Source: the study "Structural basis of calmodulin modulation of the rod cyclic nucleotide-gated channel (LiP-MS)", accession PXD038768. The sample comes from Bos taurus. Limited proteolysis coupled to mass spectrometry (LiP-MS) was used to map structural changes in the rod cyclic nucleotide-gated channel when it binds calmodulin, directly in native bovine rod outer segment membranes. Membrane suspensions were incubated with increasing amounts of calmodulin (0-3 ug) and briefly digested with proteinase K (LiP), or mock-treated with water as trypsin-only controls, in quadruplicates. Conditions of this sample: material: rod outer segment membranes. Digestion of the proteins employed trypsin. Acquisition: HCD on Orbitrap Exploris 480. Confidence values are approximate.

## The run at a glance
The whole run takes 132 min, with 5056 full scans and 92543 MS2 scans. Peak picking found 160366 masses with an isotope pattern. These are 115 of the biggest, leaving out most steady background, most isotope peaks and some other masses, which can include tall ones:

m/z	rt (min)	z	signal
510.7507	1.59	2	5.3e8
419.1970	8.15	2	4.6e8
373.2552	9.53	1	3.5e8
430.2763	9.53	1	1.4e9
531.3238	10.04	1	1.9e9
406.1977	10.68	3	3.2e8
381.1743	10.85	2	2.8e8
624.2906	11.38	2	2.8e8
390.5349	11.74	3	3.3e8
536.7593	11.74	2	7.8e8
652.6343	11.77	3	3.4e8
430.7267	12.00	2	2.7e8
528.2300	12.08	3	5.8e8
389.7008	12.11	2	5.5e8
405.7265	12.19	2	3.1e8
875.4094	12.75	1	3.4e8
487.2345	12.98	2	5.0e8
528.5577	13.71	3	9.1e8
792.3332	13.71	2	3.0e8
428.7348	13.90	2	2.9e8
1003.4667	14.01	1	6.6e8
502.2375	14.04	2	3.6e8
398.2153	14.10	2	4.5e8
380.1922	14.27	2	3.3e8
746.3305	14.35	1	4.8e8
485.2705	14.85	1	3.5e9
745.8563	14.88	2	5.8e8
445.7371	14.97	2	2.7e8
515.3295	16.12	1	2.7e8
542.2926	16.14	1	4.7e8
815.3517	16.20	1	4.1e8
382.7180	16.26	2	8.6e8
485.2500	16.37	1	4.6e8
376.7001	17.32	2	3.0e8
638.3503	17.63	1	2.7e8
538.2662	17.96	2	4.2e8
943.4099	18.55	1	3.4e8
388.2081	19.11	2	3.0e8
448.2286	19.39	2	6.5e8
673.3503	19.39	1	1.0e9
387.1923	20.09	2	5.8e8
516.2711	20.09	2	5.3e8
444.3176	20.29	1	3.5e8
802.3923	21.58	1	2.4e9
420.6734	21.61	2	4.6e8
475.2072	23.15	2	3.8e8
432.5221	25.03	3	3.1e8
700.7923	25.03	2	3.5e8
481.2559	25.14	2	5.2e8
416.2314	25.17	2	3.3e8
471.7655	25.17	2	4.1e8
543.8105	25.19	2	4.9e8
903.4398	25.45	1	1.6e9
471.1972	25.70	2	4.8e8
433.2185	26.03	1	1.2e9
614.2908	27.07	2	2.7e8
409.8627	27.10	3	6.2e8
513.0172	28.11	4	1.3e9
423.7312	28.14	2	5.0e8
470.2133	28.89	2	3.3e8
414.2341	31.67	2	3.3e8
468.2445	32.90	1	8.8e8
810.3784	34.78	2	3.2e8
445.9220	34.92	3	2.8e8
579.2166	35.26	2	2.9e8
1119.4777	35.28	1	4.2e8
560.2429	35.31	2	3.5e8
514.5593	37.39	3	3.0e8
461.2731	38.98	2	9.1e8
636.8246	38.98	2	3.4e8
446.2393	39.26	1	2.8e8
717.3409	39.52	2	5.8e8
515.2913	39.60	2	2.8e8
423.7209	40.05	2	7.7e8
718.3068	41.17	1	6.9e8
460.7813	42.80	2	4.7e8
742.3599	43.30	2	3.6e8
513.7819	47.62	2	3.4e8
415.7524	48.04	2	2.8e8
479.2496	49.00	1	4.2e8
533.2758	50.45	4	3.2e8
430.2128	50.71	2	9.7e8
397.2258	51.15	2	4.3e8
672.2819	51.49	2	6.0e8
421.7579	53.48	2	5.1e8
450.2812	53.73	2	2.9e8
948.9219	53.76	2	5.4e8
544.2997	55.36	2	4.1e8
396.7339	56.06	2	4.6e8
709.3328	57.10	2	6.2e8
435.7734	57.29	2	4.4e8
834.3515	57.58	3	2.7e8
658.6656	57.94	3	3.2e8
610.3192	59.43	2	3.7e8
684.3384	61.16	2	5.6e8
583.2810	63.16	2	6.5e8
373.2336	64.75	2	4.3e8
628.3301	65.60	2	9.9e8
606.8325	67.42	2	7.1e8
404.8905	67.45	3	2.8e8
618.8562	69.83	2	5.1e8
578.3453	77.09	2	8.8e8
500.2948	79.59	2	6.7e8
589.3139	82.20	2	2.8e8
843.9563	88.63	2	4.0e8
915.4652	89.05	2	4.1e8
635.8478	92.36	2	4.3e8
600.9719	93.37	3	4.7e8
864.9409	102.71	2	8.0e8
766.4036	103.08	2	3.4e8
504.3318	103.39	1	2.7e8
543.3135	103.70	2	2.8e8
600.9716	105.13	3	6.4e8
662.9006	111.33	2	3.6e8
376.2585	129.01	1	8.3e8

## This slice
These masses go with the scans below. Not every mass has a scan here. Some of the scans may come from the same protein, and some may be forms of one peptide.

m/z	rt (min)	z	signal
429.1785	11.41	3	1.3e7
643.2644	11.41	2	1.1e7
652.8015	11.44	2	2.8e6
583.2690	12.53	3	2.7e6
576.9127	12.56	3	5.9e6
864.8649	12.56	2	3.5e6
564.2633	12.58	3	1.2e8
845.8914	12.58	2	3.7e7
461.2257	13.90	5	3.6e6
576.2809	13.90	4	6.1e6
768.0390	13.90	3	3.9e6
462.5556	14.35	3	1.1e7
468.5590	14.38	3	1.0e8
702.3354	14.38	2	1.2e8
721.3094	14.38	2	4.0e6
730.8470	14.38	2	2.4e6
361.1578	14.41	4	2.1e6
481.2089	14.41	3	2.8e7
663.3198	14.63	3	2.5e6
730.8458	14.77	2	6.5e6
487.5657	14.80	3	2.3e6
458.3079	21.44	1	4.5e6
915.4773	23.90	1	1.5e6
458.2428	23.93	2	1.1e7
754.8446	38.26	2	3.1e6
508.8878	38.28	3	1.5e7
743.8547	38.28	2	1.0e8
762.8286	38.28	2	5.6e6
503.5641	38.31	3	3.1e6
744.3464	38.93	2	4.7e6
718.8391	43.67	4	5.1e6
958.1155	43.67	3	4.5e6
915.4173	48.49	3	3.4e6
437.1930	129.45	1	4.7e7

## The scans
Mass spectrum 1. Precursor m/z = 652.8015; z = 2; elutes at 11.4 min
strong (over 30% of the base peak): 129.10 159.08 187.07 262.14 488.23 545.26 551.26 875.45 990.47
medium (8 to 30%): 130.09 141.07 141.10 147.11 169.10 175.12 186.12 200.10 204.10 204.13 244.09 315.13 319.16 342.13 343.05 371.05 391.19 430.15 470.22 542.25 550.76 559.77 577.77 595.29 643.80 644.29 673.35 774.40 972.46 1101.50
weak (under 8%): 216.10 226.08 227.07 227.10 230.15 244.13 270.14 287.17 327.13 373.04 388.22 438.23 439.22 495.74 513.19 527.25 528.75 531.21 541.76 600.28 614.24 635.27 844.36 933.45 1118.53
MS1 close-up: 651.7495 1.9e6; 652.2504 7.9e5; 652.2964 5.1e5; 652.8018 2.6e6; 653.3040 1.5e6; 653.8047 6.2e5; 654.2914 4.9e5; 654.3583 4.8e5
Peptide candidates:
* DAQDTTK(cam)PEDK (40%)
* DAQDTTKPE(cam)DK (25%)
* DAQDTTKPED(cam)K (10%)
Protein: Brain acid soluble protein 1 (BASP1, P80724), if the peptide is right
Fragment annotation (top candidate): {"y1-H2O": 129.10, "y1-NH3": 130.09, "y1": 147.11, "a2": 159.08, "b2": 187.07, "int. AQ": 200.10, "int. QD-CO": 216.10, "int. PE": 227.10, "int. QD": 244.09, "y2-H2O": 244.13, "y2": 262.14, "int. TK(cam)": 287.17, "b3": 315.13, "int. PED": 342.13, "int. TTK(cam)": 388.22, "b4": 430.15, "y7(2+)": 438.23, "y4-H2O": 470.22, "y4": 488.23, "y8(2+)": 495.74, "b5-H2O": 513.19, "int. K(cam)PED": 527.25, "b5": 531.21, "y9-H2O(2+)": 550.76, "y9-NH3(2+)": 551.26, "y9(2+)": 559.77, "y10(2+)": 595.29, "b6-H2O": 614.24, "precursor-H2O(2+)": 643.80, "precursor-NH3(2+)": 644.29, "y5": 673.35, "y6": 774.40, "y7": 875.45, "y8-H2O": 972.46, "y8": 990.47, "y9-NH3": 1101.50, "y9": 1118.53}

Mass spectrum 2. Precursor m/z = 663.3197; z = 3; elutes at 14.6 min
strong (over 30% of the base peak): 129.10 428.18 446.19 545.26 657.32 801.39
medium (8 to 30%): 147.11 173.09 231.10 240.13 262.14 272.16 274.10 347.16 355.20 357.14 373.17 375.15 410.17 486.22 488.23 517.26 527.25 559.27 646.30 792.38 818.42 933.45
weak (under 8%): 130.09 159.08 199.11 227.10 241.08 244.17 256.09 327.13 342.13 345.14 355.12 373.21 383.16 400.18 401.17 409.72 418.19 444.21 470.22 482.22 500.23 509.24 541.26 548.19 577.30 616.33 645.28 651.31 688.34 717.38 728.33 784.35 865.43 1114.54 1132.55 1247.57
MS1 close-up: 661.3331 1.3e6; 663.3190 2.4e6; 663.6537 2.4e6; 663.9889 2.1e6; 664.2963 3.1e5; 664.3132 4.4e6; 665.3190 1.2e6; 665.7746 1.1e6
Peptide candidates:
* EEKPEKDAQDTTKPEDK (99%)
Protein: Brain acid soluble protein 1 (BASP1, P80724)
Fragment annotation: {"y1-H2O": 129.10, "y1-NH3": 130.09, "y1": 147.11, "a2": 231.10, "b2-H2O": 241.08, "y2": 262.14, "int. QDT-H2O": 327.13, "int. PED": 342.13, "int. QDT": 345.14, "int. EKP": 355.20, "y3-H2O": 373.17, "y7(2+)": 409.72, "int. EKDA": 444.21, "int. QDTT": 446.19, "y4-H2O": 470.22, "y4": 488.23, "int. PEKDA": 541.26, "y15(3+)": 577.30, "y5": 616.33, "precursor-H2O(3+)": 657.32, "y12(2+)": 688.34, "y6": 717.38, "y14-H2O(2+)": 792.38, "y14(2+)": 801.39, "y7": 818.42, "y15(2+)": 865.43, "y8": 933.45, "y10-H2O": 1114.54, "y10": 1132.55, "y11": 1247.57}

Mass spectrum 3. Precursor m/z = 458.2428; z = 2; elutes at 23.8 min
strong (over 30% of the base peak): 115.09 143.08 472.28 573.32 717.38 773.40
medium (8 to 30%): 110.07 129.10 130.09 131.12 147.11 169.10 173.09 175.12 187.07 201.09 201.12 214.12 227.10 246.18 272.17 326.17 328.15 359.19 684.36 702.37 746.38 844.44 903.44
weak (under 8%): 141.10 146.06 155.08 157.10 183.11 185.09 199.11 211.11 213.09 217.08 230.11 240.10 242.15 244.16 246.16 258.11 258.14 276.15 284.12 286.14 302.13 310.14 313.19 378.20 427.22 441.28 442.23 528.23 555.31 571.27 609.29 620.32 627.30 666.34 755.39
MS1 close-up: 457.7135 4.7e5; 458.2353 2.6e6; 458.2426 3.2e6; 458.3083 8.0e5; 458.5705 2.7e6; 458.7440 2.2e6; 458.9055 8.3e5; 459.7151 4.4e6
Peptide candidates:
* AAAETPEVK (99%)
Protein: Brain acid soluble protein 1 (BASP1, P80724)
Fragment annotation: {"a2": 115.09, "y1-H2O": 129.10, "y1-NH3": 130.09, "b2": 143.08, "y1": 147.11, "int. AE-CO": 173.09, "int. TP": 199.11, "int. AE": 201.09, "b3": 214.12, "int. PE": 227.10, "y2": 246.18, "int. AET-H2O": 284.12, "int. AET": 302.13, "int. ETP-H2O": 310.14, "int. PEV": 326.17, "int. ETP": 328.15, "y7-H2O(2+)": 378.20, "int. TPEV": 427.22, "y4": 472.28, "y5-H2O": 555.31, "y5": 573.32, "y6-H2O": 684.36, "y6": 702.37, "y7-H2O": 755.39, "y7": 773.40, "y8": 844.44}

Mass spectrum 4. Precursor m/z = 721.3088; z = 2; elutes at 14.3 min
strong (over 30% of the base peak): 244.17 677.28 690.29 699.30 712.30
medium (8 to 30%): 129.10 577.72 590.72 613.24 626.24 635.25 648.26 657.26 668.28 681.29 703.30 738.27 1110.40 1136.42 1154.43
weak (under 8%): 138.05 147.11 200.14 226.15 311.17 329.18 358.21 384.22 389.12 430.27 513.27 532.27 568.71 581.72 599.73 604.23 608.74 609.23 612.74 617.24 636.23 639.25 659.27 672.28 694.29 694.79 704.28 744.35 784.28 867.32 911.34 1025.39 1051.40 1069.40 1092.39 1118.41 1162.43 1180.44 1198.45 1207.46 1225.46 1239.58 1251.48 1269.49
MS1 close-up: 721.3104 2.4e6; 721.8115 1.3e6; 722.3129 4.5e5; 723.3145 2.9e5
Peptide candidates:
* KAEGAGTEEEGTPK with a calcium ion in place of two protons (+37.947 Da) (unlocalised) (90%)
Protein: Brain acid soluble protein 1 (BASP1, P80724)
Fragment annotation: {"y1-H2O": 129.10, "y1": 147.11, "b2": 200.14, "y2-H2O": 226.15, "y2": 244.17, "b3-H2O": 311.17, "b3": 329.18, "y4-H2O": 384.22, "y5-H2O": 513.27, "b12-H2O(2+)": 590.72, "b12(2+)": 599.73, "y12-H2O(2+)": 612.74, "y12-NH3(2+)": 613.24, "b13-H2O(2+)": 639.25, "b13(2+)": 648.26, "y13(2+)": 657.26, "precursor-H2O(2+)": 712.30, "b8": 744.35, "b9": 911.34, "b12-H2O": 1180.44, "b12": 1198.45, "y12-NH3": 1225.46}

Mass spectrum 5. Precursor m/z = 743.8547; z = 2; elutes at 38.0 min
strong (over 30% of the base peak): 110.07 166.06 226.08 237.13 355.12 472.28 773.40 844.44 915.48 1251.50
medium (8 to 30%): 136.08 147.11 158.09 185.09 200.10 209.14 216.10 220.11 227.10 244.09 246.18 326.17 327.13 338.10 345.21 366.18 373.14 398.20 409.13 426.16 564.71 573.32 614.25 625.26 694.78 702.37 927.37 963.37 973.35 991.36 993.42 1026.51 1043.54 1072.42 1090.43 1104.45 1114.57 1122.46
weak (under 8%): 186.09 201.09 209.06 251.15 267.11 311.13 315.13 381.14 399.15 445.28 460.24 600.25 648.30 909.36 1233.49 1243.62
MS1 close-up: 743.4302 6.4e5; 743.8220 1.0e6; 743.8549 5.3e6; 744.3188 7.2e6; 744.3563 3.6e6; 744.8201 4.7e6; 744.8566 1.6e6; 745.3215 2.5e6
Against scan 3, this peptide measures about 571.22 Da heavier. Recurring here: that scan's y1, y2, y4, y5, y6, y7 and y8.
Peptide candidates:
* ENEAQAAAETPEVK (99%)
Protein: Brain acid soluble protein 1 (BASP1, P80724)
Fragment annotation: {"y1": 147.11, "int. AQ": 200.10, "int. EA": 201.09, "a2": 216.10, "b2-H2O": 226.08, "int. PE": 227.10, "b2": 244.09, "y2": 246.18, "int. NEA": 315.13, "int. PEV": 326.17, "b3-H2O": 355.12, "b3": 373.14, "b4-H2O": 426.16, "y4": 472.28, "y5": 573.32, "b6-H2O": 625.26, "y6": 702.37, "y7": 773.40, "y8": 844.44, "y9": 915.48, "y10-NH3": 1026.51, "y10": 1043.54, "y11": 1114.57, "y12": 1243.62}

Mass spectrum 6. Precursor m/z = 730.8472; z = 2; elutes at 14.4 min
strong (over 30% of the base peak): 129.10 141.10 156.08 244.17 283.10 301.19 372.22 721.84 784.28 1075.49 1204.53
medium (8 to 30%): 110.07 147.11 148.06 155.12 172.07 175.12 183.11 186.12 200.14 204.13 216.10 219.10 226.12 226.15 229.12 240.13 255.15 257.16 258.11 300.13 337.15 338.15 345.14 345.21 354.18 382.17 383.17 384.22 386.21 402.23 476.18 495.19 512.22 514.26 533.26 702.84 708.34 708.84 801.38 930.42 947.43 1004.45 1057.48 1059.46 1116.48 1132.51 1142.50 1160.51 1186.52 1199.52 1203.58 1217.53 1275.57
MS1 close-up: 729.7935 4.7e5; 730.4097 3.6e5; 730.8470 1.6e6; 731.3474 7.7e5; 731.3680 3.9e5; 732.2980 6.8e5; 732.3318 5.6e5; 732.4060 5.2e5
Against scan 4, this peptide measures about 19.08 Da heavier. Shared peaks include that scan's y1 and y2. Shifted by that mass: that scan's b9 to 930.42, b12 to 1217.53.
Peptide candidates:
* K(cam)AEGAGTEEEGTPK (55%)
* (cam)-KAEGAGTEEEGTPK (20%)
Protein: Brain acid soluble protein 1 (BASP1, P80724), if the peptide is right
Fragment annotation (top candidate): {"y1-H2O": 129.10, "y1": 147.11, "y2-H2O": 226.15, "b2-NH3": 240.13, "y2": 244.17, "b2": 257.16, "int. AEG": 258.11, "y3": 345.21, "y4-H2O": 384.22, "b3": 386.21, "y4": 402.23, "b5": 514.26, "precursor-H2O(2+)": 721.84, "b8": 801.38, "b9": 930.42, "y9": 947.43, "y11-H2O": 1057.48, "b10": 1059.46, "y11": 1075.49, "b11": 1116.48, "y12-H2O": 1186.52, "b12-H2O": 1199.52, "y12": 1204.53, "b12": 1217.53, "y13": 1275.57}

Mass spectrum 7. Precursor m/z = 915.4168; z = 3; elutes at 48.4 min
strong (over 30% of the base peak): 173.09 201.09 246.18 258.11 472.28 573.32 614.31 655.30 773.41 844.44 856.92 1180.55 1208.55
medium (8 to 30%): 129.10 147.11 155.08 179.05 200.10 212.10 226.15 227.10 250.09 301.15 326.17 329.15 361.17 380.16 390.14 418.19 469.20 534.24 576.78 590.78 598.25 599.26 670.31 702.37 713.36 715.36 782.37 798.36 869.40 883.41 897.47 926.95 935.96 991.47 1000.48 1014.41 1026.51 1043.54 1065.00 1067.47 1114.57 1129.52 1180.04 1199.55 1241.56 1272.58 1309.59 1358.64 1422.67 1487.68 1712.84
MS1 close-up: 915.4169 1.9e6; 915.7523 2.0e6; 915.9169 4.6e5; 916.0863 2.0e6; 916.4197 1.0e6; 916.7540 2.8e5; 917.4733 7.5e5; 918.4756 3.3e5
Against scan 5, this peptide measures about 1257.53 Da heavier. The peaks in common include scan 5's y2, y4, y5, y6, y7, y8, y10 and y11.
Peptide candidates:
* AEGAGTEEEGTPKEN(deam)EAQAAAETPEVK (98%)
Protein: Brain acid soluble protein 1 (BASP1, P80724)
Fragment annotation: {"y1-H2O": 129.10, "y1": 147.11, "a2": 173.09, "int. AQ": 200.10, "b2": 201.09, "int. PK": 226.15, "int. PE": 227.10, "y2": 246.18, "b3": 258.11, "a4": 301.15, "int. PEV": 326.17, "b4": 329.15, "b6-H2O": 469.20, "y4": 472.28, "y5": 573.32, "b7-H2O": 598.25, "int. PKEN(deam)E": 599.26, "int. PKEN(deam)EA": 670.31, "y6": 702.37, "y7": 773.41, "y8": 844.44, "y16(2+)": 856.92, "y9-H2O": 897.47, "y18-H2O(2+)": 926.95, "y18(2+)": 935.96, "y19-H2O(2+)": 991.47, "y19(2+)": 1000.48, "b11-H2O": 1014.41, "y10-NH3": 1026.51, "y10": 1043.54, "y20(2+)": 1065.00, "y11": 1114.57, "y21(2+)": 1129.52, "y22(2+)": 1180.04, "y22(2+) iso1": 1180.55, "y23-H2O(2+)": 1199.55, "y23(2+)": 1208.55, "y25(2+)": 1272.58, "y13": 1358.64, "y14": 1487.68, "y16": 1712.84}

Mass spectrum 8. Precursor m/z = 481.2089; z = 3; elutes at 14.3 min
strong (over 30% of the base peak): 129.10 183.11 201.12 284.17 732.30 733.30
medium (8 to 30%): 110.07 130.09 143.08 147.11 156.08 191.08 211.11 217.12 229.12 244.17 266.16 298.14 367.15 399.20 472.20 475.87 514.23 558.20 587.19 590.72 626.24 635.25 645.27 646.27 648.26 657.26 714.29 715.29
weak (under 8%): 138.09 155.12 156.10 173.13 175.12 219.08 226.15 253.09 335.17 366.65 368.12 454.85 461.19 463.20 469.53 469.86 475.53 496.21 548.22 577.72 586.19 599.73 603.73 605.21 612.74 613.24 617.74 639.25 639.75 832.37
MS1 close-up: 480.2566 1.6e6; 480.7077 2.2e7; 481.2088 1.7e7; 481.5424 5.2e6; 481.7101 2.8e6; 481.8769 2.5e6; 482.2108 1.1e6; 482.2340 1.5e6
Peptide candidates:
* KAEGAGTEEEGTPK plus a calcium ion in place of two protons (+37.947 Da), site not determined (30%)
Protein: Brain acid soluble protein 1 (BASP1, P80724), if the peptide is right
Fragment annotation: {"y1-H2O": 129.10, "y1-NH3": 130.09, "y1": 147.11, "b2-NH3": 183.11, "y2-H2O": 226.15, "y2": 244.17, "precursor-NH3(3+)": 475.53, "precursor-NH3(3+) iso1": 475.87, "y11-H2O(2+)": 548.22, "b12-H2O(2+)": 590.72, "b12(2+)": 599.73, "y12-H2O(2+)": 612.74, "y12-H2O(2+) iso1": 613.24, "b13-H2O(2+)": 639.25, "b13-H2O(2+) iso1": 639.75, "b13(2+)": 648.26, "y13(2+)": 657.26}

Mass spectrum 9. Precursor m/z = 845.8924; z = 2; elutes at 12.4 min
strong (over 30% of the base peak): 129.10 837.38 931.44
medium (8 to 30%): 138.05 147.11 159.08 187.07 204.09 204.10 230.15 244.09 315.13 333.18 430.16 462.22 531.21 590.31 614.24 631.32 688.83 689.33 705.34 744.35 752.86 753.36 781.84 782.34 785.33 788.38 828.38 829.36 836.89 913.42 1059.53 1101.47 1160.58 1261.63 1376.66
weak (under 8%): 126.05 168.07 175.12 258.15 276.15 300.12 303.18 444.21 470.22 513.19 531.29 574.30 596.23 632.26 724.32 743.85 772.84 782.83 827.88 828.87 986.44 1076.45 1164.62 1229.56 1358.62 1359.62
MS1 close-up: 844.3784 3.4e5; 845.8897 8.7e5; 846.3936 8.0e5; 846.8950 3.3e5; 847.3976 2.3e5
Peptide candidates:
* DAQDTTKPEDKEGEK (99%)
Protein: Brain acid soluble protein 1 (BASP1, P80724)
Fragment annotation: {"y1-H2O": 129.10, "y1": 147.11, "a2": 159.08, "b2": 187.07, "int. TK": 230.15, "int. QD": 244.09, "y2-H2O": 258.15, "y2": 276.15, "b3": 315.13, "y3": 333.18, "b4": 430.16, "y4-H2O": 444.21, "y4": 462.22, "int. KPED": 470.22, "b5-H2O": 513.19, "b5": 531.21, "y5": 590.31, "b6-H2O": 614.24, "y11(2+)": 631.32, "b6": 632.26, "y12(2+)": 688.83, "y12(2+) iso1": 689.33, "y6": 705.34, "y13-H2O(2+)": 743.85, "y13-NH3(2+)": 744.35, "y13(2+)": 752.86, "y13(2+) iso1": 753.36, "b14(2+)": 772.84, "y14(2+)": 788.38, "precursor-H2O(2+)": 836.89, "precursor-NH3(2+)": 837.38, "y8-H2O": 913.42, "y8": 931.44, "b9": 986.44, "y9": 1059.53, "b10": 1101.47, "y10": 1160.58, "b11": 1229.56, "y11": 1261.63, "b12": 1358.62, "y12-NH3": 1359.62, "y12": 1376.66}

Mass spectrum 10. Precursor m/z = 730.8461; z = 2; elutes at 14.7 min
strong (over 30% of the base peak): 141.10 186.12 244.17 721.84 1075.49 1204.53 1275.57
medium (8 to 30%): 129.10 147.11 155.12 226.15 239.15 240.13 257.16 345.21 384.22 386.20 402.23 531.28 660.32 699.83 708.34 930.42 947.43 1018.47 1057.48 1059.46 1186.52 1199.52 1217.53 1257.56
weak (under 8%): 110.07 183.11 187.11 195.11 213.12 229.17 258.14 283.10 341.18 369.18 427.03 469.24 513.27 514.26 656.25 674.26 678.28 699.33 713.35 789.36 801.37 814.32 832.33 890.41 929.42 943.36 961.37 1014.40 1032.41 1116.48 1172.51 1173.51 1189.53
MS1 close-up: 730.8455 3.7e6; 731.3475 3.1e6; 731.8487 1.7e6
Compared with scan 4, the neutral mass is about 19.07 Da heavier. Shared peaks include scan 4's y1 and y2. Shifted by that mass: scan 4's b9 to 930.42, b12 to 1217.53.
Peptide candidates:
* (cam)-KAEGAGTEEEGTPK (85%)
Protein: Brain acid soluble protein 1 (BASP1, P80724)
Fragment annotation: {"y1-H2O": 129.10, "y1": 147.11, "b1": 186.12, "y2-H2O": 226.15, "a2": 229.17, "b2-H2O": 239.15, "b2-NH3": 240.13, "y2": 244.17, "b2": 257.16, "y3": 345.21, "b3-NH3": 369.18, "y4-H2O": 384.22, "b3": 386.20, "y4": 402.23, "y5-H2O": 513.27, "b5": 514.26, "y5": 531.28, "y6": 660.32, "precursor-H2O(2+)": 721.84, "y7": 789.36, "b8": 801.37, "y8": 890.41, "y9-H2O": 929.42, "b9": 930.42, "y9": 947.43, "y10": 1018.47, "y11-H2O": 1057.48, "b10": 1059.46, "y11": 1075.49, "b11": 1116.48, "y12-H2O": 1186.52, "a12": 1189.53, "b12-H2O": 1199.52, "y12": 1204.53, "b12": 1217.53, "y13-H2O": 1257.56, "y13": 1275.57}

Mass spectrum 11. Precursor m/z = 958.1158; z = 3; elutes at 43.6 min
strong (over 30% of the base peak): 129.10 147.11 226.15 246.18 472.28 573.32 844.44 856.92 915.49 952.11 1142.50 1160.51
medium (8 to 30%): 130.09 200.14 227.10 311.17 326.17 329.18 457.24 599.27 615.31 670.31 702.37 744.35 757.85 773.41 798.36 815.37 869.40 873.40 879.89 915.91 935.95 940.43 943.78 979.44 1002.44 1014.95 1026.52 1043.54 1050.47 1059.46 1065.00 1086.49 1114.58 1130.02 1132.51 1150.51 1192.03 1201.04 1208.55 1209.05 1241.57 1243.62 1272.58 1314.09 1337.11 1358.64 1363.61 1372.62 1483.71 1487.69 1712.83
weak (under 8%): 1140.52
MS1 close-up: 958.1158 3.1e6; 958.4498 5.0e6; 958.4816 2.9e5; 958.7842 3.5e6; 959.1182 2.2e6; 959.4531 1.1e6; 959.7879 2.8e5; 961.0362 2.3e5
Against scan 7, the neutral mass is about 128.10 Da heavier. Shared peaks include that scan's y13, y14, y16, y16(2+), y18(2+), y20(2+), y23(2+) and y25(2+). Shifted by that mass: that scan's b2 to 329.18 (b3 here), b4 to 457.24 (b5 here).
Peptide candidates:
* KAEGAGTEEEGTPKEN(deam)EAQAAAETPEVK (99%)
Protein: Brain acid soluble protein 1 (BASP1, P80724)
Fragment annotation: {"y1-H2O": 129.10, "y1-NH3": 130.09, "y1": 147.11, "b2": 200.14, "int. PK": 226.15, "int. PE": 227.10, "y2": 246.18, "b3-H2O": 311.17, "int. PEV": 326.17, "b3": 329.18, "b5": 457.24, "y4": 472.28, "y5": 573.32, "int. PKEN(deam)E": 599.27, "b7": 615.31, "int. PKEN(deam)EA": 670.31, "y6": 702.37, "b8": 744.35, "b15(2+)": 757.85, "y7": 773.41, "b16(2+)": 815.37, "y8": 844.44, "y16(2+)": 856.92, "b9": 873.40, "b17(2+)": 879.89, "y18(2+)": 935.95, "precursor-H2O(3+)": 952.11, "b19(2+)": 979.44, "b10": 1002.44, "b20(2+)": 1014.95, "y10-NH3": 1026.52, "y10": 1043.54, "b21(2+)": 1050.47, "b11": 1059.46, "y20(2+)": 1065.00, "y11": 1114.58, "a12": 1132.51, "b12-H2O": 1142.50, "b23(2+)": 1150.51, "b12": 1160.51, "b24-H2O(2+)": 1192.03, "b24(2+)": 1201.04, "y23(2+)": 1208.55, "y23(2+) iso1": 1209.05, "y12": 1243.62, "y25(2+)": 1272.58, "b26(2+)": 1314.09, "y26(2+)": 1337.11, "y13": 1358.64, "b27(2+)": 1363.61, "y27(2+)": 1372.62, "y14": 1487.69, "y16": 1712.83}

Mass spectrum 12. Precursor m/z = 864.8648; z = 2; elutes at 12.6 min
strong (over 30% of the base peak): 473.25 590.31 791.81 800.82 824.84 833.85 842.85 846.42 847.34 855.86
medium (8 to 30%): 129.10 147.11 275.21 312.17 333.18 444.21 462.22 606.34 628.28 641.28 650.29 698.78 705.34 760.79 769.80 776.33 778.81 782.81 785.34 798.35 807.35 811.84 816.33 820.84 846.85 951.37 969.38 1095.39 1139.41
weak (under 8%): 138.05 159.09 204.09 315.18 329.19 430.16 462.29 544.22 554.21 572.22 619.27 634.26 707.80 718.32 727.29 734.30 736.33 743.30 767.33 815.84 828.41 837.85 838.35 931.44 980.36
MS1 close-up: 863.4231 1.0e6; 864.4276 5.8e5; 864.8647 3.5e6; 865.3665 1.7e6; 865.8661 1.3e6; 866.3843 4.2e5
Against scan 9, this peptide measures about 37.94 Da heavier. The peaks in common include that scan's b4, y1, y3, y4, y5 and y6. Shifted by that mass, divided by the ion's charge: that scan's b10 to 1139.41, b14(2+) to 791.81, y8 to 969.38, y11(2+) to 650.29, y12(2+) to 707.80.
Peptide candidates:
* DAQDTTKPEDKEGEK and a calcium ion in place of two protons (+37.947 Da), position not fixed by the fragments (90%)
Protein: Brain acid soluble protein 1 (BASP1, P80724)
Fragment annotation: {"y1-H2O": 129.10, "y1": 147.11, "y3": 333.18, "b4": 430.16, "y4-H2O": 444.21, "y4": 462.22, "y5": 590.31, "b11(2+)": 634.26, "y11-H2O(2+)": 641.28, "y11(2+)": 650.29, "b12(2+)": 698.78, "y6": 705.34, "y12(2+)": 707.80, "b13(2+)": 727.29, "b14-H2O(2+)": 782.81, "b14(2+)": 791.81, "y14-H2O(2+)": 798.35, "y14(2+)": 807.35, "precursor-H2O(2+)": 855.86, "y8-H2O": 951.37, "y8": 969.38, "b10": 1139.41}

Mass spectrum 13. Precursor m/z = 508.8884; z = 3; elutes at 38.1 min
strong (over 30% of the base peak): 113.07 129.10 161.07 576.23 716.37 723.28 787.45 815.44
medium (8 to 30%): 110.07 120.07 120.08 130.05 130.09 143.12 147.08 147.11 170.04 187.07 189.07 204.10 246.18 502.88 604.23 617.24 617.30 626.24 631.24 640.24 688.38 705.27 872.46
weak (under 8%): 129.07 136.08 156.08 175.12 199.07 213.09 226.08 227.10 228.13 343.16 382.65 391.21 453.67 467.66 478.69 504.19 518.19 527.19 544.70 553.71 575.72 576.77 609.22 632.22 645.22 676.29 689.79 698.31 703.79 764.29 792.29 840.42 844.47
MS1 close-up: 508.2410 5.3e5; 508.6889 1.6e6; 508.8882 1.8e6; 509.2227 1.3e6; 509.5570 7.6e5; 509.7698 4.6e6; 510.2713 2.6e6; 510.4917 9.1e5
Peptide candidates:
* ENEAQAAAETPEVK and a calcium ion in place of two protons (+37.947 Da), position not fixed by the fragments (40%)
Protein: Brain acid soluble protein 1 (BASP1, P80724), if the peptide is right
Fragment annotation: {"y1-H2O": 129.10, "y1-NH3": 130.09, "y1": 147.11, "b2-H2O": 226.08, "y2": 246.18, "precursor-H2O(3+)": 502.88, "y11(2+)": 576.77, "b6-NH3": 626.24, "y13-NH3(2+)": 689.79, "y13(2+)": 698.31, "y6-NH3": 723.28}

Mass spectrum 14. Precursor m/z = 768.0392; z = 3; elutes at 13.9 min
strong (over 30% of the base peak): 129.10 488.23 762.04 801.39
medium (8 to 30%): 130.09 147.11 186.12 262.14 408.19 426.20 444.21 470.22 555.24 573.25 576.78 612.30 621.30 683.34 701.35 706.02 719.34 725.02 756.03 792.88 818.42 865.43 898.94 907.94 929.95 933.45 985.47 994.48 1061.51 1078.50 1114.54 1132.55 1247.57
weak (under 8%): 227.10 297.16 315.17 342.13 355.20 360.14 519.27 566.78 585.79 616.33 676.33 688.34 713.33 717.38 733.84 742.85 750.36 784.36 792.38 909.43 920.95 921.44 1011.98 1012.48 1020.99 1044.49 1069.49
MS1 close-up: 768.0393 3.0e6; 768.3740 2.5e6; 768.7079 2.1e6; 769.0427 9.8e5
Against scan 2, the neutral mass is about 314.16 Da heavier. The peaks in common include scan 2's y6, y7, y8, y10, y11, y12(2+), y14(2+) and y15(2+).
Peptide candidates:
* EGKEEKPEKDAQDTTKPEDK (99%)
Protein: Brain acid soluble protein 1 (BASP1, P80724)
Fragment annotation: {"y1-H2O": 129.10, "y1-NH3": 130.09, "y1": 147.11, "int. GK": 186.12, "int. PE": 227.10, "y2": 262.14, "b3-H2O": 297.16, "b3": 315.17, "int. PED": 342.13, "int. EKP": 355.20, "b4-H2O": 426.20, "b4": 444.21, "y4-H2O": 470.22, "y4": 488.23, "b9-H2O(2+)": 519.27, "b5-H2O": 555.24, "y10(2+)": 566.78, "b5": 573.25, "b10-H2O(2+)": 576.78, "b10(2+)": 585.79, "b11-H2O(2+)": 612.30, "y5": 616.33, "b11(2+)": 621.30, "b12-H2O(2+)": 676.33, "b6-H2O": 683.34, "y12(2+)": 688.34, "b6": 701.35, "y18(3+)": 706.02, "y6": 717.38, "y19(3+)": 725.02, "b13-H2O(2+)": 733.84, "b13(2+)": 742.85, "precursor-H2O(3+)": 762.04, "b14-H2O(2+)": 784.36, "y14-H2O(2+)": 792.38, "y14-NH3(2+)": 792.88, "y14(2+)": 801.39, "y7": 818.42, "y15(2+)": 865.43, "b16-H2O(2+)": 898.94, "b16(2+)": 907.94, "b8-H2O": 909.43, "y16-H2O(2+)": 920.95, "y16-NH3(2+)": 921.44, "y16(2+)": 929.95, "y8": 933.45, "y17-H2O(2+)": 985.47, "y17(2+)": 994.48, "b18-H2O(2+)": 1011.98, "b18-NH3(2+)": 1012.48, "b18(2+)": 1020.99, "y9-NH3": 1044.49, "y9": 1061.51, "b19-H2O(2+)": 1069.49, "b19(2+)": 1078.50, "y10-H2O": 1114.54, "y10": 1132.55, "y11": 1247.57}

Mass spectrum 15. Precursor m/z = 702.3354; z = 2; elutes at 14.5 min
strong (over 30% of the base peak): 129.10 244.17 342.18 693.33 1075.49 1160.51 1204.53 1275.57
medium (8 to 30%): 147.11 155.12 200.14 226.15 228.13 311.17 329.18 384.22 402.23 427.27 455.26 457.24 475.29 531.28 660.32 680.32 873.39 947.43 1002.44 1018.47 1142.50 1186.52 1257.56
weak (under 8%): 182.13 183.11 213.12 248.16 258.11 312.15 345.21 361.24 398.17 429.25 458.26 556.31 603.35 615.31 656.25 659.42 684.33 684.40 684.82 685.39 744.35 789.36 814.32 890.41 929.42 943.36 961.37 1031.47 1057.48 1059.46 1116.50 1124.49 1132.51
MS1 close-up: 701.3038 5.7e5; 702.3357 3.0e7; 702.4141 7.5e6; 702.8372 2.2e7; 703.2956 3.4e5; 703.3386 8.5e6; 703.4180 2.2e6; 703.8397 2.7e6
Relative to scan 10, this peptide measures about 57.02 Da lighter. The peaks in common include that scan's y6, y7, y8, y9, y10, y11, y12 and y13. Shifted by that mass: that scan's b2 to 200.14, b3 to 329.18, b5 to 457.24, b8 to 744.35, b9 to 873.39.
Peptide candidates:
* KAEGAGTEEEGTPK (99%)
Protein: Brain acid soluble protein 1 (BASP1, P80724)
Fragment annotation: {"y1-H2O": 129.10, "y1": 147.11, "b2-H2O": 182.13, "b2-NH3": 183.11, "b2": 200.14, "y2-H2O": 226.15, "y2": 244.17, "int. AEG": 258.11, "b3-H2O": 311.17, "b3-NH3": 312.15, "b3": 329.18, "y3": 345.21, "y4-H2O": 384.22, "y4": 402.23, "a5": 429.25, "b5": 457.24, "y5": 531.28, "b7": 615.31, "y6": 660.32, "precursor-H2O(2+)": 693.33, "b8": 744.35, "y7": 789.36, "b9": 873.39, "y8": 890.41, "y9-H2O": 929.42, "y9": 947.43, "b10": 1002.44, "y10": 1018.47, "a11": 1031.47, "y11-H2O": 1057.48, "b11": 1059.46, "y11": 1075.49, "a12": 1132.51, "b12-H2O": 1142.50, "b12": 1160.51, "y12-H2O": 1186.52, "y12": 1204.53, "b13": 1257.56, "y13": 1275.57}

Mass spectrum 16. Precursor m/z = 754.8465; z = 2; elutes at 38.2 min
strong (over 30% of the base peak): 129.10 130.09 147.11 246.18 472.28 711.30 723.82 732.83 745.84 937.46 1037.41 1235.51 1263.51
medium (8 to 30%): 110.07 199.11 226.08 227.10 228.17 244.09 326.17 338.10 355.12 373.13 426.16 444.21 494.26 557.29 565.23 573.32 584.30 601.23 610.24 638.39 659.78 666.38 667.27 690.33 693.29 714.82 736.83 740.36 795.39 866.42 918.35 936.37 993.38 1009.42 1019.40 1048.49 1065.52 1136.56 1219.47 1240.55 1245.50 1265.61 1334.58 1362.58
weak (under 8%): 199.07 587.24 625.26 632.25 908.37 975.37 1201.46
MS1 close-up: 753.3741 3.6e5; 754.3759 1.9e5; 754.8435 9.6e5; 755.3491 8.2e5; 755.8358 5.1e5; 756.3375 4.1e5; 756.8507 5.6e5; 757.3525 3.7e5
Compared with scan 5, this peptide measures about 21.98 Da heavier. Recurring here: scan 5's b2, b3, y1, y2, y4 and y5. Moved by the same mass: scan 5's y7 to 795.39, y8 to 866.42, y9 to 937.46, y10 to 1065.52, y11 to 1136.56.
Peptide candidates:
* ENEAQAAAETPEVK with a sodium ion in place of a proton (+21.982 Da); the site is not settled (90%)
Protein: Brain acid soluble protein 1 (BASP1, P80724)
Fragment annotation: {"y1-H2O": 129.10, "y1-NH3": 130.09, "y1": 147.11, "int. TP": 199.11, "b2-H2O": 226.08, "int. PE": 227.10, "y2-H2O": 228.17, "b2": 244.09, "y2": 246.18, "int. PEV": 326.17, "b3-H2O": 355.12, "b3": 373.13, "b4-H2O": 426.16, "y4": 472.28, "y5": 573.32, "b6-H2O": 625.26, "y13(2+)": 690.33, "precursor-H2O(2+)": 745.84, "y7": 795.39, "y8": 866.42, "a9": 908.37, "b9-H2O": 918.35, "b9": 936.37, "y9": 937.46, "a10": 1009.42, "b10-H2O": 1019.40, "b10": 1037.41, "y10-NH3": 1048.49, "y10": 1065.52, "y11": 1136.56, "a12": 1235.51, "b12-H2O": 1245.50, "b12": 1263.51, "a13": 1334.58, "b13": 1362.58}

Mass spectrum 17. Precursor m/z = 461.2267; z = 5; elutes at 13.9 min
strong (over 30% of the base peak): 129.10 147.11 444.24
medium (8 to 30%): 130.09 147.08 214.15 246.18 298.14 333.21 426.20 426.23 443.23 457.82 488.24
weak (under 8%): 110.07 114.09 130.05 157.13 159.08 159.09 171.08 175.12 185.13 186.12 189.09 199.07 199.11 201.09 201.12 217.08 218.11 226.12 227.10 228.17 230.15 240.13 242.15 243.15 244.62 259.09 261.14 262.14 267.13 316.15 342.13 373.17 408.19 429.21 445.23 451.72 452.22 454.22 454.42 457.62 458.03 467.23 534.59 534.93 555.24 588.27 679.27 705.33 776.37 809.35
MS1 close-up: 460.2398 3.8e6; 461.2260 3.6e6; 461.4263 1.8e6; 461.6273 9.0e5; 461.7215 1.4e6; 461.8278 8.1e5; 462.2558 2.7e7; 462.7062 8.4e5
The same neutral mass as scan 14, in a different charge state and at about the same time. Shared peaks include that scan's y1, y2 and y4.
Peptide candidates:
* EGKEEKPEKDAQDTTKPEDK (90%)
Protein: Brain acid soluble protein 1 (BASP1, P80724)
Fragment annotation: {"y1-H2O": 129.10, "y1-NH3": 130.09, "y1": 147.11, "a2": 159.08, "y4(2+)": 244.62, "y2": 262.14, "b3-NH3": 298.14, "int. PED": 342.13, "y3-H2O": 373.17, "b4-H2O": 426.20, "precursor-H2O(5+)": 457.62, "precursor-NH3(5+)": 457.82, "precursor-NH3(5+) iso1": 458.03, "y8(2+)": 467.23, "y4": 488.24, "y14(3+)": 534.59, "y14(3+) iso1": 534.93, "b5-H2O": 555.24}

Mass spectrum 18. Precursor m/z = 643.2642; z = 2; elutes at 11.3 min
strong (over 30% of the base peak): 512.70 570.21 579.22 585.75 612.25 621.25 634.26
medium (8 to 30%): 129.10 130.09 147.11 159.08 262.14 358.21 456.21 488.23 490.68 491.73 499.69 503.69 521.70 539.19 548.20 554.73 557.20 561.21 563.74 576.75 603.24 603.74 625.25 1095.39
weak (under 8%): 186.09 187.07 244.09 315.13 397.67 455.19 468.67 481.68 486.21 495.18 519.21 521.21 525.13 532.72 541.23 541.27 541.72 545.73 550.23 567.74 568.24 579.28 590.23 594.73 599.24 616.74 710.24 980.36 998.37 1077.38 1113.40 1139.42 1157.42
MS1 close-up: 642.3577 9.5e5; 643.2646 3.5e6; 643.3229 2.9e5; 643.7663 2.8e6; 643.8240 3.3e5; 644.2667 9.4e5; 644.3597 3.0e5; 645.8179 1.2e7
Compared with scan 12, the neutral mass is about 443.20 Da lighter. Shared peaks include that scan's b10 and y1. Shifted by that mass, divided by the ion's charge: scan 12's b14(2+) to 570.21 (b10(2+) here), y6 to 262.14 (y2 here), y12(2+) to 486.21 (y8(2+) here), y14(2+) to 585.75 (y10(2+) here).
Peptide candidates:
* DAQDTTKPEDK with a calcium ion in place of two protons (+37.947 Da); the site is not settled (90%)
Protein: Brain acid soluble protein 1 (BASP1, P80724)
Fragment annotation: {"y1-H2O": 129.10, "y1-NH3": 130.09, "y1": 147.11, "a2": 159.08, "b2": 187.07, "y2": 262.14, "b3": 315.13, "y8(2+)": 486.21, "y4": 488.23, "b9-H2O(2+)": 503.69, "b9(2+)": 512.70, "y9-H2O(2+)": 541.23, "y9-NH3(2+)": 541.72, "y9(2+)": 550.23, "b10-H2O(2+)": 561.21, "b10(2+)": 570.21, "y10-H2O(2+)": 576.75, "y10(2+)": 585.75, "precursor-H2O(2+)": 634.26, "b10": 1139.42}

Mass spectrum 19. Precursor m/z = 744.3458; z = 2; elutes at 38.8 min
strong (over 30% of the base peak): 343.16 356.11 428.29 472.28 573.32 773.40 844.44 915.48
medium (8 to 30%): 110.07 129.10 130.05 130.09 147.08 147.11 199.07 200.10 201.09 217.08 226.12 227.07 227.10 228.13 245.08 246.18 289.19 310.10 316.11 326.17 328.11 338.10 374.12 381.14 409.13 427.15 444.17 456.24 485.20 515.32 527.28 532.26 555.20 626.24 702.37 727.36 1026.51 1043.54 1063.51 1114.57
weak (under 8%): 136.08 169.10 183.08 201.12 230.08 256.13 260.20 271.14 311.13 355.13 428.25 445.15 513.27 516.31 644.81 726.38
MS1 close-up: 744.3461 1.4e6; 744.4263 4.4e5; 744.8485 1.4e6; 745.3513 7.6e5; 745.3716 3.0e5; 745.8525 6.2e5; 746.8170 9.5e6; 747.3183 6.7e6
Relative to scan 5, this peptide measures about 0.98 Da heavier. Recurring here: scan 5's y4, y5, y6, y7, y8, y9, y10 and y11. Moved by the same mass: scan 5's b2 to 245.08, b3 to 374.12.
Peptide candidates:
* EN(deam)EAQAAAETPEVK (98%)
Protein: Brain acid soluble protein 1 (BASP1, P80724)
Fragment annotation: {"y1-H2O": 129.10, "y1-NH3": 130.09, "y1": 147.11, "int. EA-H2O": 183.08, "int. AQ": 200.10, "int. EA": 201.09, "a2": 217.08, "b2-H2O": 227.07, "int. PE": 227.10, "b2": 245.08, "y2": 246.18, "int. AQA": 271.14, "int. N(deam)EA": 316.11, "int. PEV": 326.17, "int. AAAE": 343.16, "b3-H2O": 356.11, "b3": 374.12, "b4-H2O": 427.15, "int. N(deam)EAQ": 444.17, "b4": 445.15, "y4": 472.28, "y10-H2O(2+)": 513.27, "b5-H2O": 555.20, "y5": 573.32, "b6-H2O": 626.24, "y6": 702.37, "y7": 773.40, "y8": 844.44, "y9": 915.48, "y10-NH3": 1026.51, "y10": 1043.54, "y11": 1114.57}

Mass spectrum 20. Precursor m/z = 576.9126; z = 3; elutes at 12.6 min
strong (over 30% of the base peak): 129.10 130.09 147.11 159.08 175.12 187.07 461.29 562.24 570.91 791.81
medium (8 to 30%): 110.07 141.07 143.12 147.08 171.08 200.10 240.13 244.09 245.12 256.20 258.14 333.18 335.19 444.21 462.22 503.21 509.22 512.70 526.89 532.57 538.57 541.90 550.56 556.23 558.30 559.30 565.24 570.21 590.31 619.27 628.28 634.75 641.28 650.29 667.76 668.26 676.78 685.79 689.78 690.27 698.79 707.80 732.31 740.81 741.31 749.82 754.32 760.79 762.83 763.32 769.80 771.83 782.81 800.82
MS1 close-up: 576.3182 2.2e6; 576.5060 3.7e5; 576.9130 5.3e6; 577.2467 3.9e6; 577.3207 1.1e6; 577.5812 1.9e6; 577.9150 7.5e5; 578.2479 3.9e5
The same neutral mass as scan 12, at another charge and at about the same time. Shared peaks include that scan's b14(2+), y1, y3, y4, y5, y11(2+) and y12(2+).
Peptide candidates:
* DAQDTTKPEDKEGEK + a calcium ion in place of two protons (+37.947 Da) (site open) (90%)
Protein: Brain acid soluble protein 1 (BASP1, P80724)
Fragment annotation: {"y1-H2O": 129.10, "y1-NH3": 130.09, "y1": 147.11, "a2": 159.08, "b2": 187.07, "int. AQ": 200.10, "int. QD": 244.09, "y2-H2O": 258.14, "y3": 333.18, "y4-H2O": 444.21, "y4": 462.22, "b9(2+)": 512.70, "y14(3+)": 538.57, "b10(2+)": 570.21, "precursor-H2O(3+)": 570.91, "y5": 590.31, "y11-H2O(2+)": 641.28, "y11(2+)": 650.29, "b12-NH3(2+)": 690.27, "y12(2+)": 707.80, "y13-H2O(2+)": 762.83, "y13-NH3(2+)": 763.32, "y13(2+)": 771.83, "b14-H2O(2+)": 782.81, "b14(2+)": 791.81}

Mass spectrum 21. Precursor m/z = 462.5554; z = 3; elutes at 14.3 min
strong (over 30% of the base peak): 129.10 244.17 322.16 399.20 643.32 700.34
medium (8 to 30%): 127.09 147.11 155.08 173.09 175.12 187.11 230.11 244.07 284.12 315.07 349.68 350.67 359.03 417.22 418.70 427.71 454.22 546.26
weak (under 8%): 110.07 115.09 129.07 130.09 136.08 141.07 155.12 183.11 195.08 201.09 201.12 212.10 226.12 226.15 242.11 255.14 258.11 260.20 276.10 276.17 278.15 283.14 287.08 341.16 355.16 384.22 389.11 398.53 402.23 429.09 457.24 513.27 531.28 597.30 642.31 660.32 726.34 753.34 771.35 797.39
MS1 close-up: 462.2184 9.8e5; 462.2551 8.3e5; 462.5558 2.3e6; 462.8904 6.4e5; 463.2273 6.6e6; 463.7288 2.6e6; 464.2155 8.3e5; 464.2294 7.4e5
Peptide candidates:
* KAEGAGTE(-h2o)EEGTPK (50%)
* KAEGAGT(-h2o)EEEGTPK (30%)
Protein: Brain acid soluble protein 1 (BASP1, P80724), if the peptide is right
Fragment annotation (top candidate): {"y1-H2O": 129.10, "y1-NH3": 130.09, "y1": 147.11, "b2-NH3": 183.11, "y2-H2O": 226.15, "y2": 244.17, "b8-NH3(2+)": 355.16, "y4-H2O": 384.22, "y4": 402.23, "b5": 457.24, "y5-H2O": 513.27, "y5": 531.28, "b7-H2O": 597.30, "y6-H2O": 642.31, "y6": 660.32, "b8": 726.34, "y7-H2O": 753.34, "y7": 771.35}

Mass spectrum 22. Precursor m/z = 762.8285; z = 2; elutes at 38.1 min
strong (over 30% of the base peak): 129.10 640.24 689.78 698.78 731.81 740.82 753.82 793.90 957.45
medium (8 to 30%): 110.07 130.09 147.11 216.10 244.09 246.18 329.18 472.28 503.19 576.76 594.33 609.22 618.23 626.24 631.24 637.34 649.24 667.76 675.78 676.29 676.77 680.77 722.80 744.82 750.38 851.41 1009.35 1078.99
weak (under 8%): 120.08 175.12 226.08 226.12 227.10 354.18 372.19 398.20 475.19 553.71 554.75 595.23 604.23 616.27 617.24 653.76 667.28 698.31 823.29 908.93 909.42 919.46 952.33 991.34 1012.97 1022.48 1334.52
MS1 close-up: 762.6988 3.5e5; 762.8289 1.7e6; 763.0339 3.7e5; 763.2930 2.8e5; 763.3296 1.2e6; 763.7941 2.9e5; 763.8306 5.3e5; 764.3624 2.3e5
Against scan 5, this peptide measures about 37.95 Da heavier. Recurring here: scan 5's b2, y1, y2 and y4.
Peptide candidates:
* ENEAQAAAETPEVK with a calcium ion in place of two protons (+37.947 Da) (unlocalised) (60%)
Protein: Brain acid soluble protein 1 (BASP1, P80724), if the peptide is right
Fragment annotation: {"y1-H2O": 129.10, "y1-NH3": 130.09, "y1": 147.11, "a2": 216.10, "b2-H2O": 226.08, "b2": 244.09, "y2": 246.18, "y4": 472.28, "y13(2+)": 698.31, "precursor-H2O(2+)": 753.82, "b8": 823.29, "b9": 952.33}

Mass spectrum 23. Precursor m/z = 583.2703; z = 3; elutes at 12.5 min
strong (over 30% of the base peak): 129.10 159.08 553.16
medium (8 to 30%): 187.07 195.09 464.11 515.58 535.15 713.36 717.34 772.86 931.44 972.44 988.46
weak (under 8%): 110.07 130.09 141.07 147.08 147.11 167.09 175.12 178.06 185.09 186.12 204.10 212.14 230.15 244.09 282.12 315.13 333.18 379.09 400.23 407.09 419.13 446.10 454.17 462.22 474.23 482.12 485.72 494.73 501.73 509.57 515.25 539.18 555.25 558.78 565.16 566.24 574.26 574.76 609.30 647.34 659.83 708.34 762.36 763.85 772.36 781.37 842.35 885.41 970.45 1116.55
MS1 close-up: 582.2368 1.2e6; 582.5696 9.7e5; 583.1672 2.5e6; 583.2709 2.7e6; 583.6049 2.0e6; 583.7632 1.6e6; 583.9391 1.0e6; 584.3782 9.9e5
Compared with scan 9, this peptide measures about 57.02 Da heavier. Shared peaks include scan 9's b2, b3, y1, y3 and y4. Moved by the same mass, divided by the ion's charge: scan 9's y5 to 647.34, y6 to 762.36, y8 to 988.46, y9 to 1116.55, y11(2+) to 659.83.
Peptide candidates:
* DAQDTTKPEDK(cam)EGEK (65%)
Protein: Brain acid soluble protein 1 (BASP1, P80724), if the peptide is right
Fragment annotation: {"y1-H2O": 129.10, "y1-NH3": 130.09, "y1": 147.11, "a2": 159.08, "y3(2+)": 167.09, "b2": 187.07, "b3": 315.13, "y3": 333.18, "y4": 462.22, "y8-H2O(2+)": 485.72, "y8(2+)": 494.73, "y9(2+)": 558.78, "y10(2+)": 609.30, "y5": 647.34, "y11(2+)": 659.83, "y12-H2O(2+)": 708.34, "y12(2+)": 717.34, "y6": 762.36, "y13-H2O(2+)": 772.36, "y13-NH3(2+)": 772.86, "y13(2+)": 781.37, "y8-H2O": 970.45, "y8": 988.46, "y9": 1116.55}

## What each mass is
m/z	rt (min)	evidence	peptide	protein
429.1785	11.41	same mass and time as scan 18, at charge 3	DAQDTTKPEDK and a calcium ion in place of two protons (+37.947 Da), position not fixed by the fragments	BASP1
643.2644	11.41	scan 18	DAQDTTKPEDK with a calcium ion in place of two protons (+37.947 Da) (unlocalised)	BASP1
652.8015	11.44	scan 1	DAQDTTK(cam)PEDK (only a guess)	BASP1, if the peptide is right
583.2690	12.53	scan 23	DAQDTTKPEDK(cam)EGEK (uncertain)	BASP1, if the peptide is right
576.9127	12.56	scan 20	DAQDTTKPEDKEGEK and a calcium ion in place of two protons (+37.947 Da), position not fixed by the fragments	BASP1
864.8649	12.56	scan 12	DAQDTTKPEDKEGEK with a calcium ion in place of two protons (+37.947 Da) (unlocalised)	BASP1
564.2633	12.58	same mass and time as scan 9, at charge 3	DAQDTTKPEDKEGEK	BASP1
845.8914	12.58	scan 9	DAQDTTKPEDKEGEK	BASP1
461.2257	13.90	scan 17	EGKEEKPEKDAQDTTKPEDK	BASP1
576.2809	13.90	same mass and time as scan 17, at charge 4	EGKEEKPEKDAQDTTKPEDK	BASP1
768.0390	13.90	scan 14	EGKEEKPEKDAQDTTKPEDK	BASP1
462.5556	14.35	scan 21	KAEGAGTE(-h2o)EEGTPK (only a guess)	BASP1, if the peptide is right
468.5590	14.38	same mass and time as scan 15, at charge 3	KAEGAGTEEEGTPK	BASP1
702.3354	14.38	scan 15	KAEGAGTEEEGTPK	BASP1
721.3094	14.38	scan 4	KAEGAGTEEEGTPK plus a calcium ion in place of two protons (+37.947 Da), site not determined	BASP1
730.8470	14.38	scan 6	K(cam)AEGAGTEEEGTPK (uncertain)	BASP1, if the peptide is right
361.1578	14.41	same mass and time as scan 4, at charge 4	KAEGAGTEEEGTPK plus a calcium ion in place of two protons (+37.947 Da), site not determined	BASP1
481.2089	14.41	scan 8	KAEGAGTEEEGTPK and a calcium ion in place of two protons (+37.947 Da), position not fixed by the fragments (only a guess)	BASP1, if the peptide is right
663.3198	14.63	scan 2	EEKPEKDAQDTTKPEDK	BASP1
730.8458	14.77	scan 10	(cam)-KAEGAGTEEEGTPK	BASP1
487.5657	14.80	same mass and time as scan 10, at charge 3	(cam)-KAEGAGTEEEGTPK	BASP1
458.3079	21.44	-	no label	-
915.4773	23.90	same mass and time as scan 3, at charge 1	AAAETPEVK	BASP1
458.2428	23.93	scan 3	AAAETPEVK	BASP1
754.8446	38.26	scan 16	ENEAQAAAETPEVK with a sodium ion in place of a proton (+21.982 Da); the site is not settled	BASP1
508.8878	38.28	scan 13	ENEAQAAAETPEVK, carrying a calcium ion in place of two protons (+37.947 Da) at an undetermined site (only a guess)	BASP1, if the peptide is right
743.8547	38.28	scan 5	ENEAQAAAETPEVK	BASP1
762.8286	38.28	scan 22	ENEAQAAAETPEVK + a calcium ion in place of two protons (+37.947 Da) (site open) (uncertain)	BASP1, if the peptide is right
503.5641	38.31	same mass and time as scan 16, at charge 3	ENEAQAAAETPEVK, carrying a sodium ion in place of a proton (+21.982 Da) at an undetermined site	BASP1
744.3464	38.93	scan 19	EN(deam)EAQAAAETPEVK	BASP1
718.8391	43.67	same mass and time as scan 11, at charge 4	KAEGAGTEEEGTPKEN(deam)EAQAAAETPEVK	BASP1
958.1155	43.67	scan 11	KAEGAGTEEEGTPKEN(deam)EAQAAAETPEVK	BASP1
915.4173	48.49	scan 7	AEGAGTEEEGTPKEN(deam)EAQAAAETPEVK	BASP1
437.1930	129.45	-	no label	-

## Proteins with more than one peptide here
- Scans 2, 3, 4, 5, 7, 9, 10, 11, 12, 14, 15, 16, 17, 18, 19 and 20: 9 peptides of Brain acid soluble protein 1 (BASP1, P80724). These scans cover residues 25-76 of its 227 residues. Scans 1, 6, 8, 13, 21, 22 and 23 may belong here too.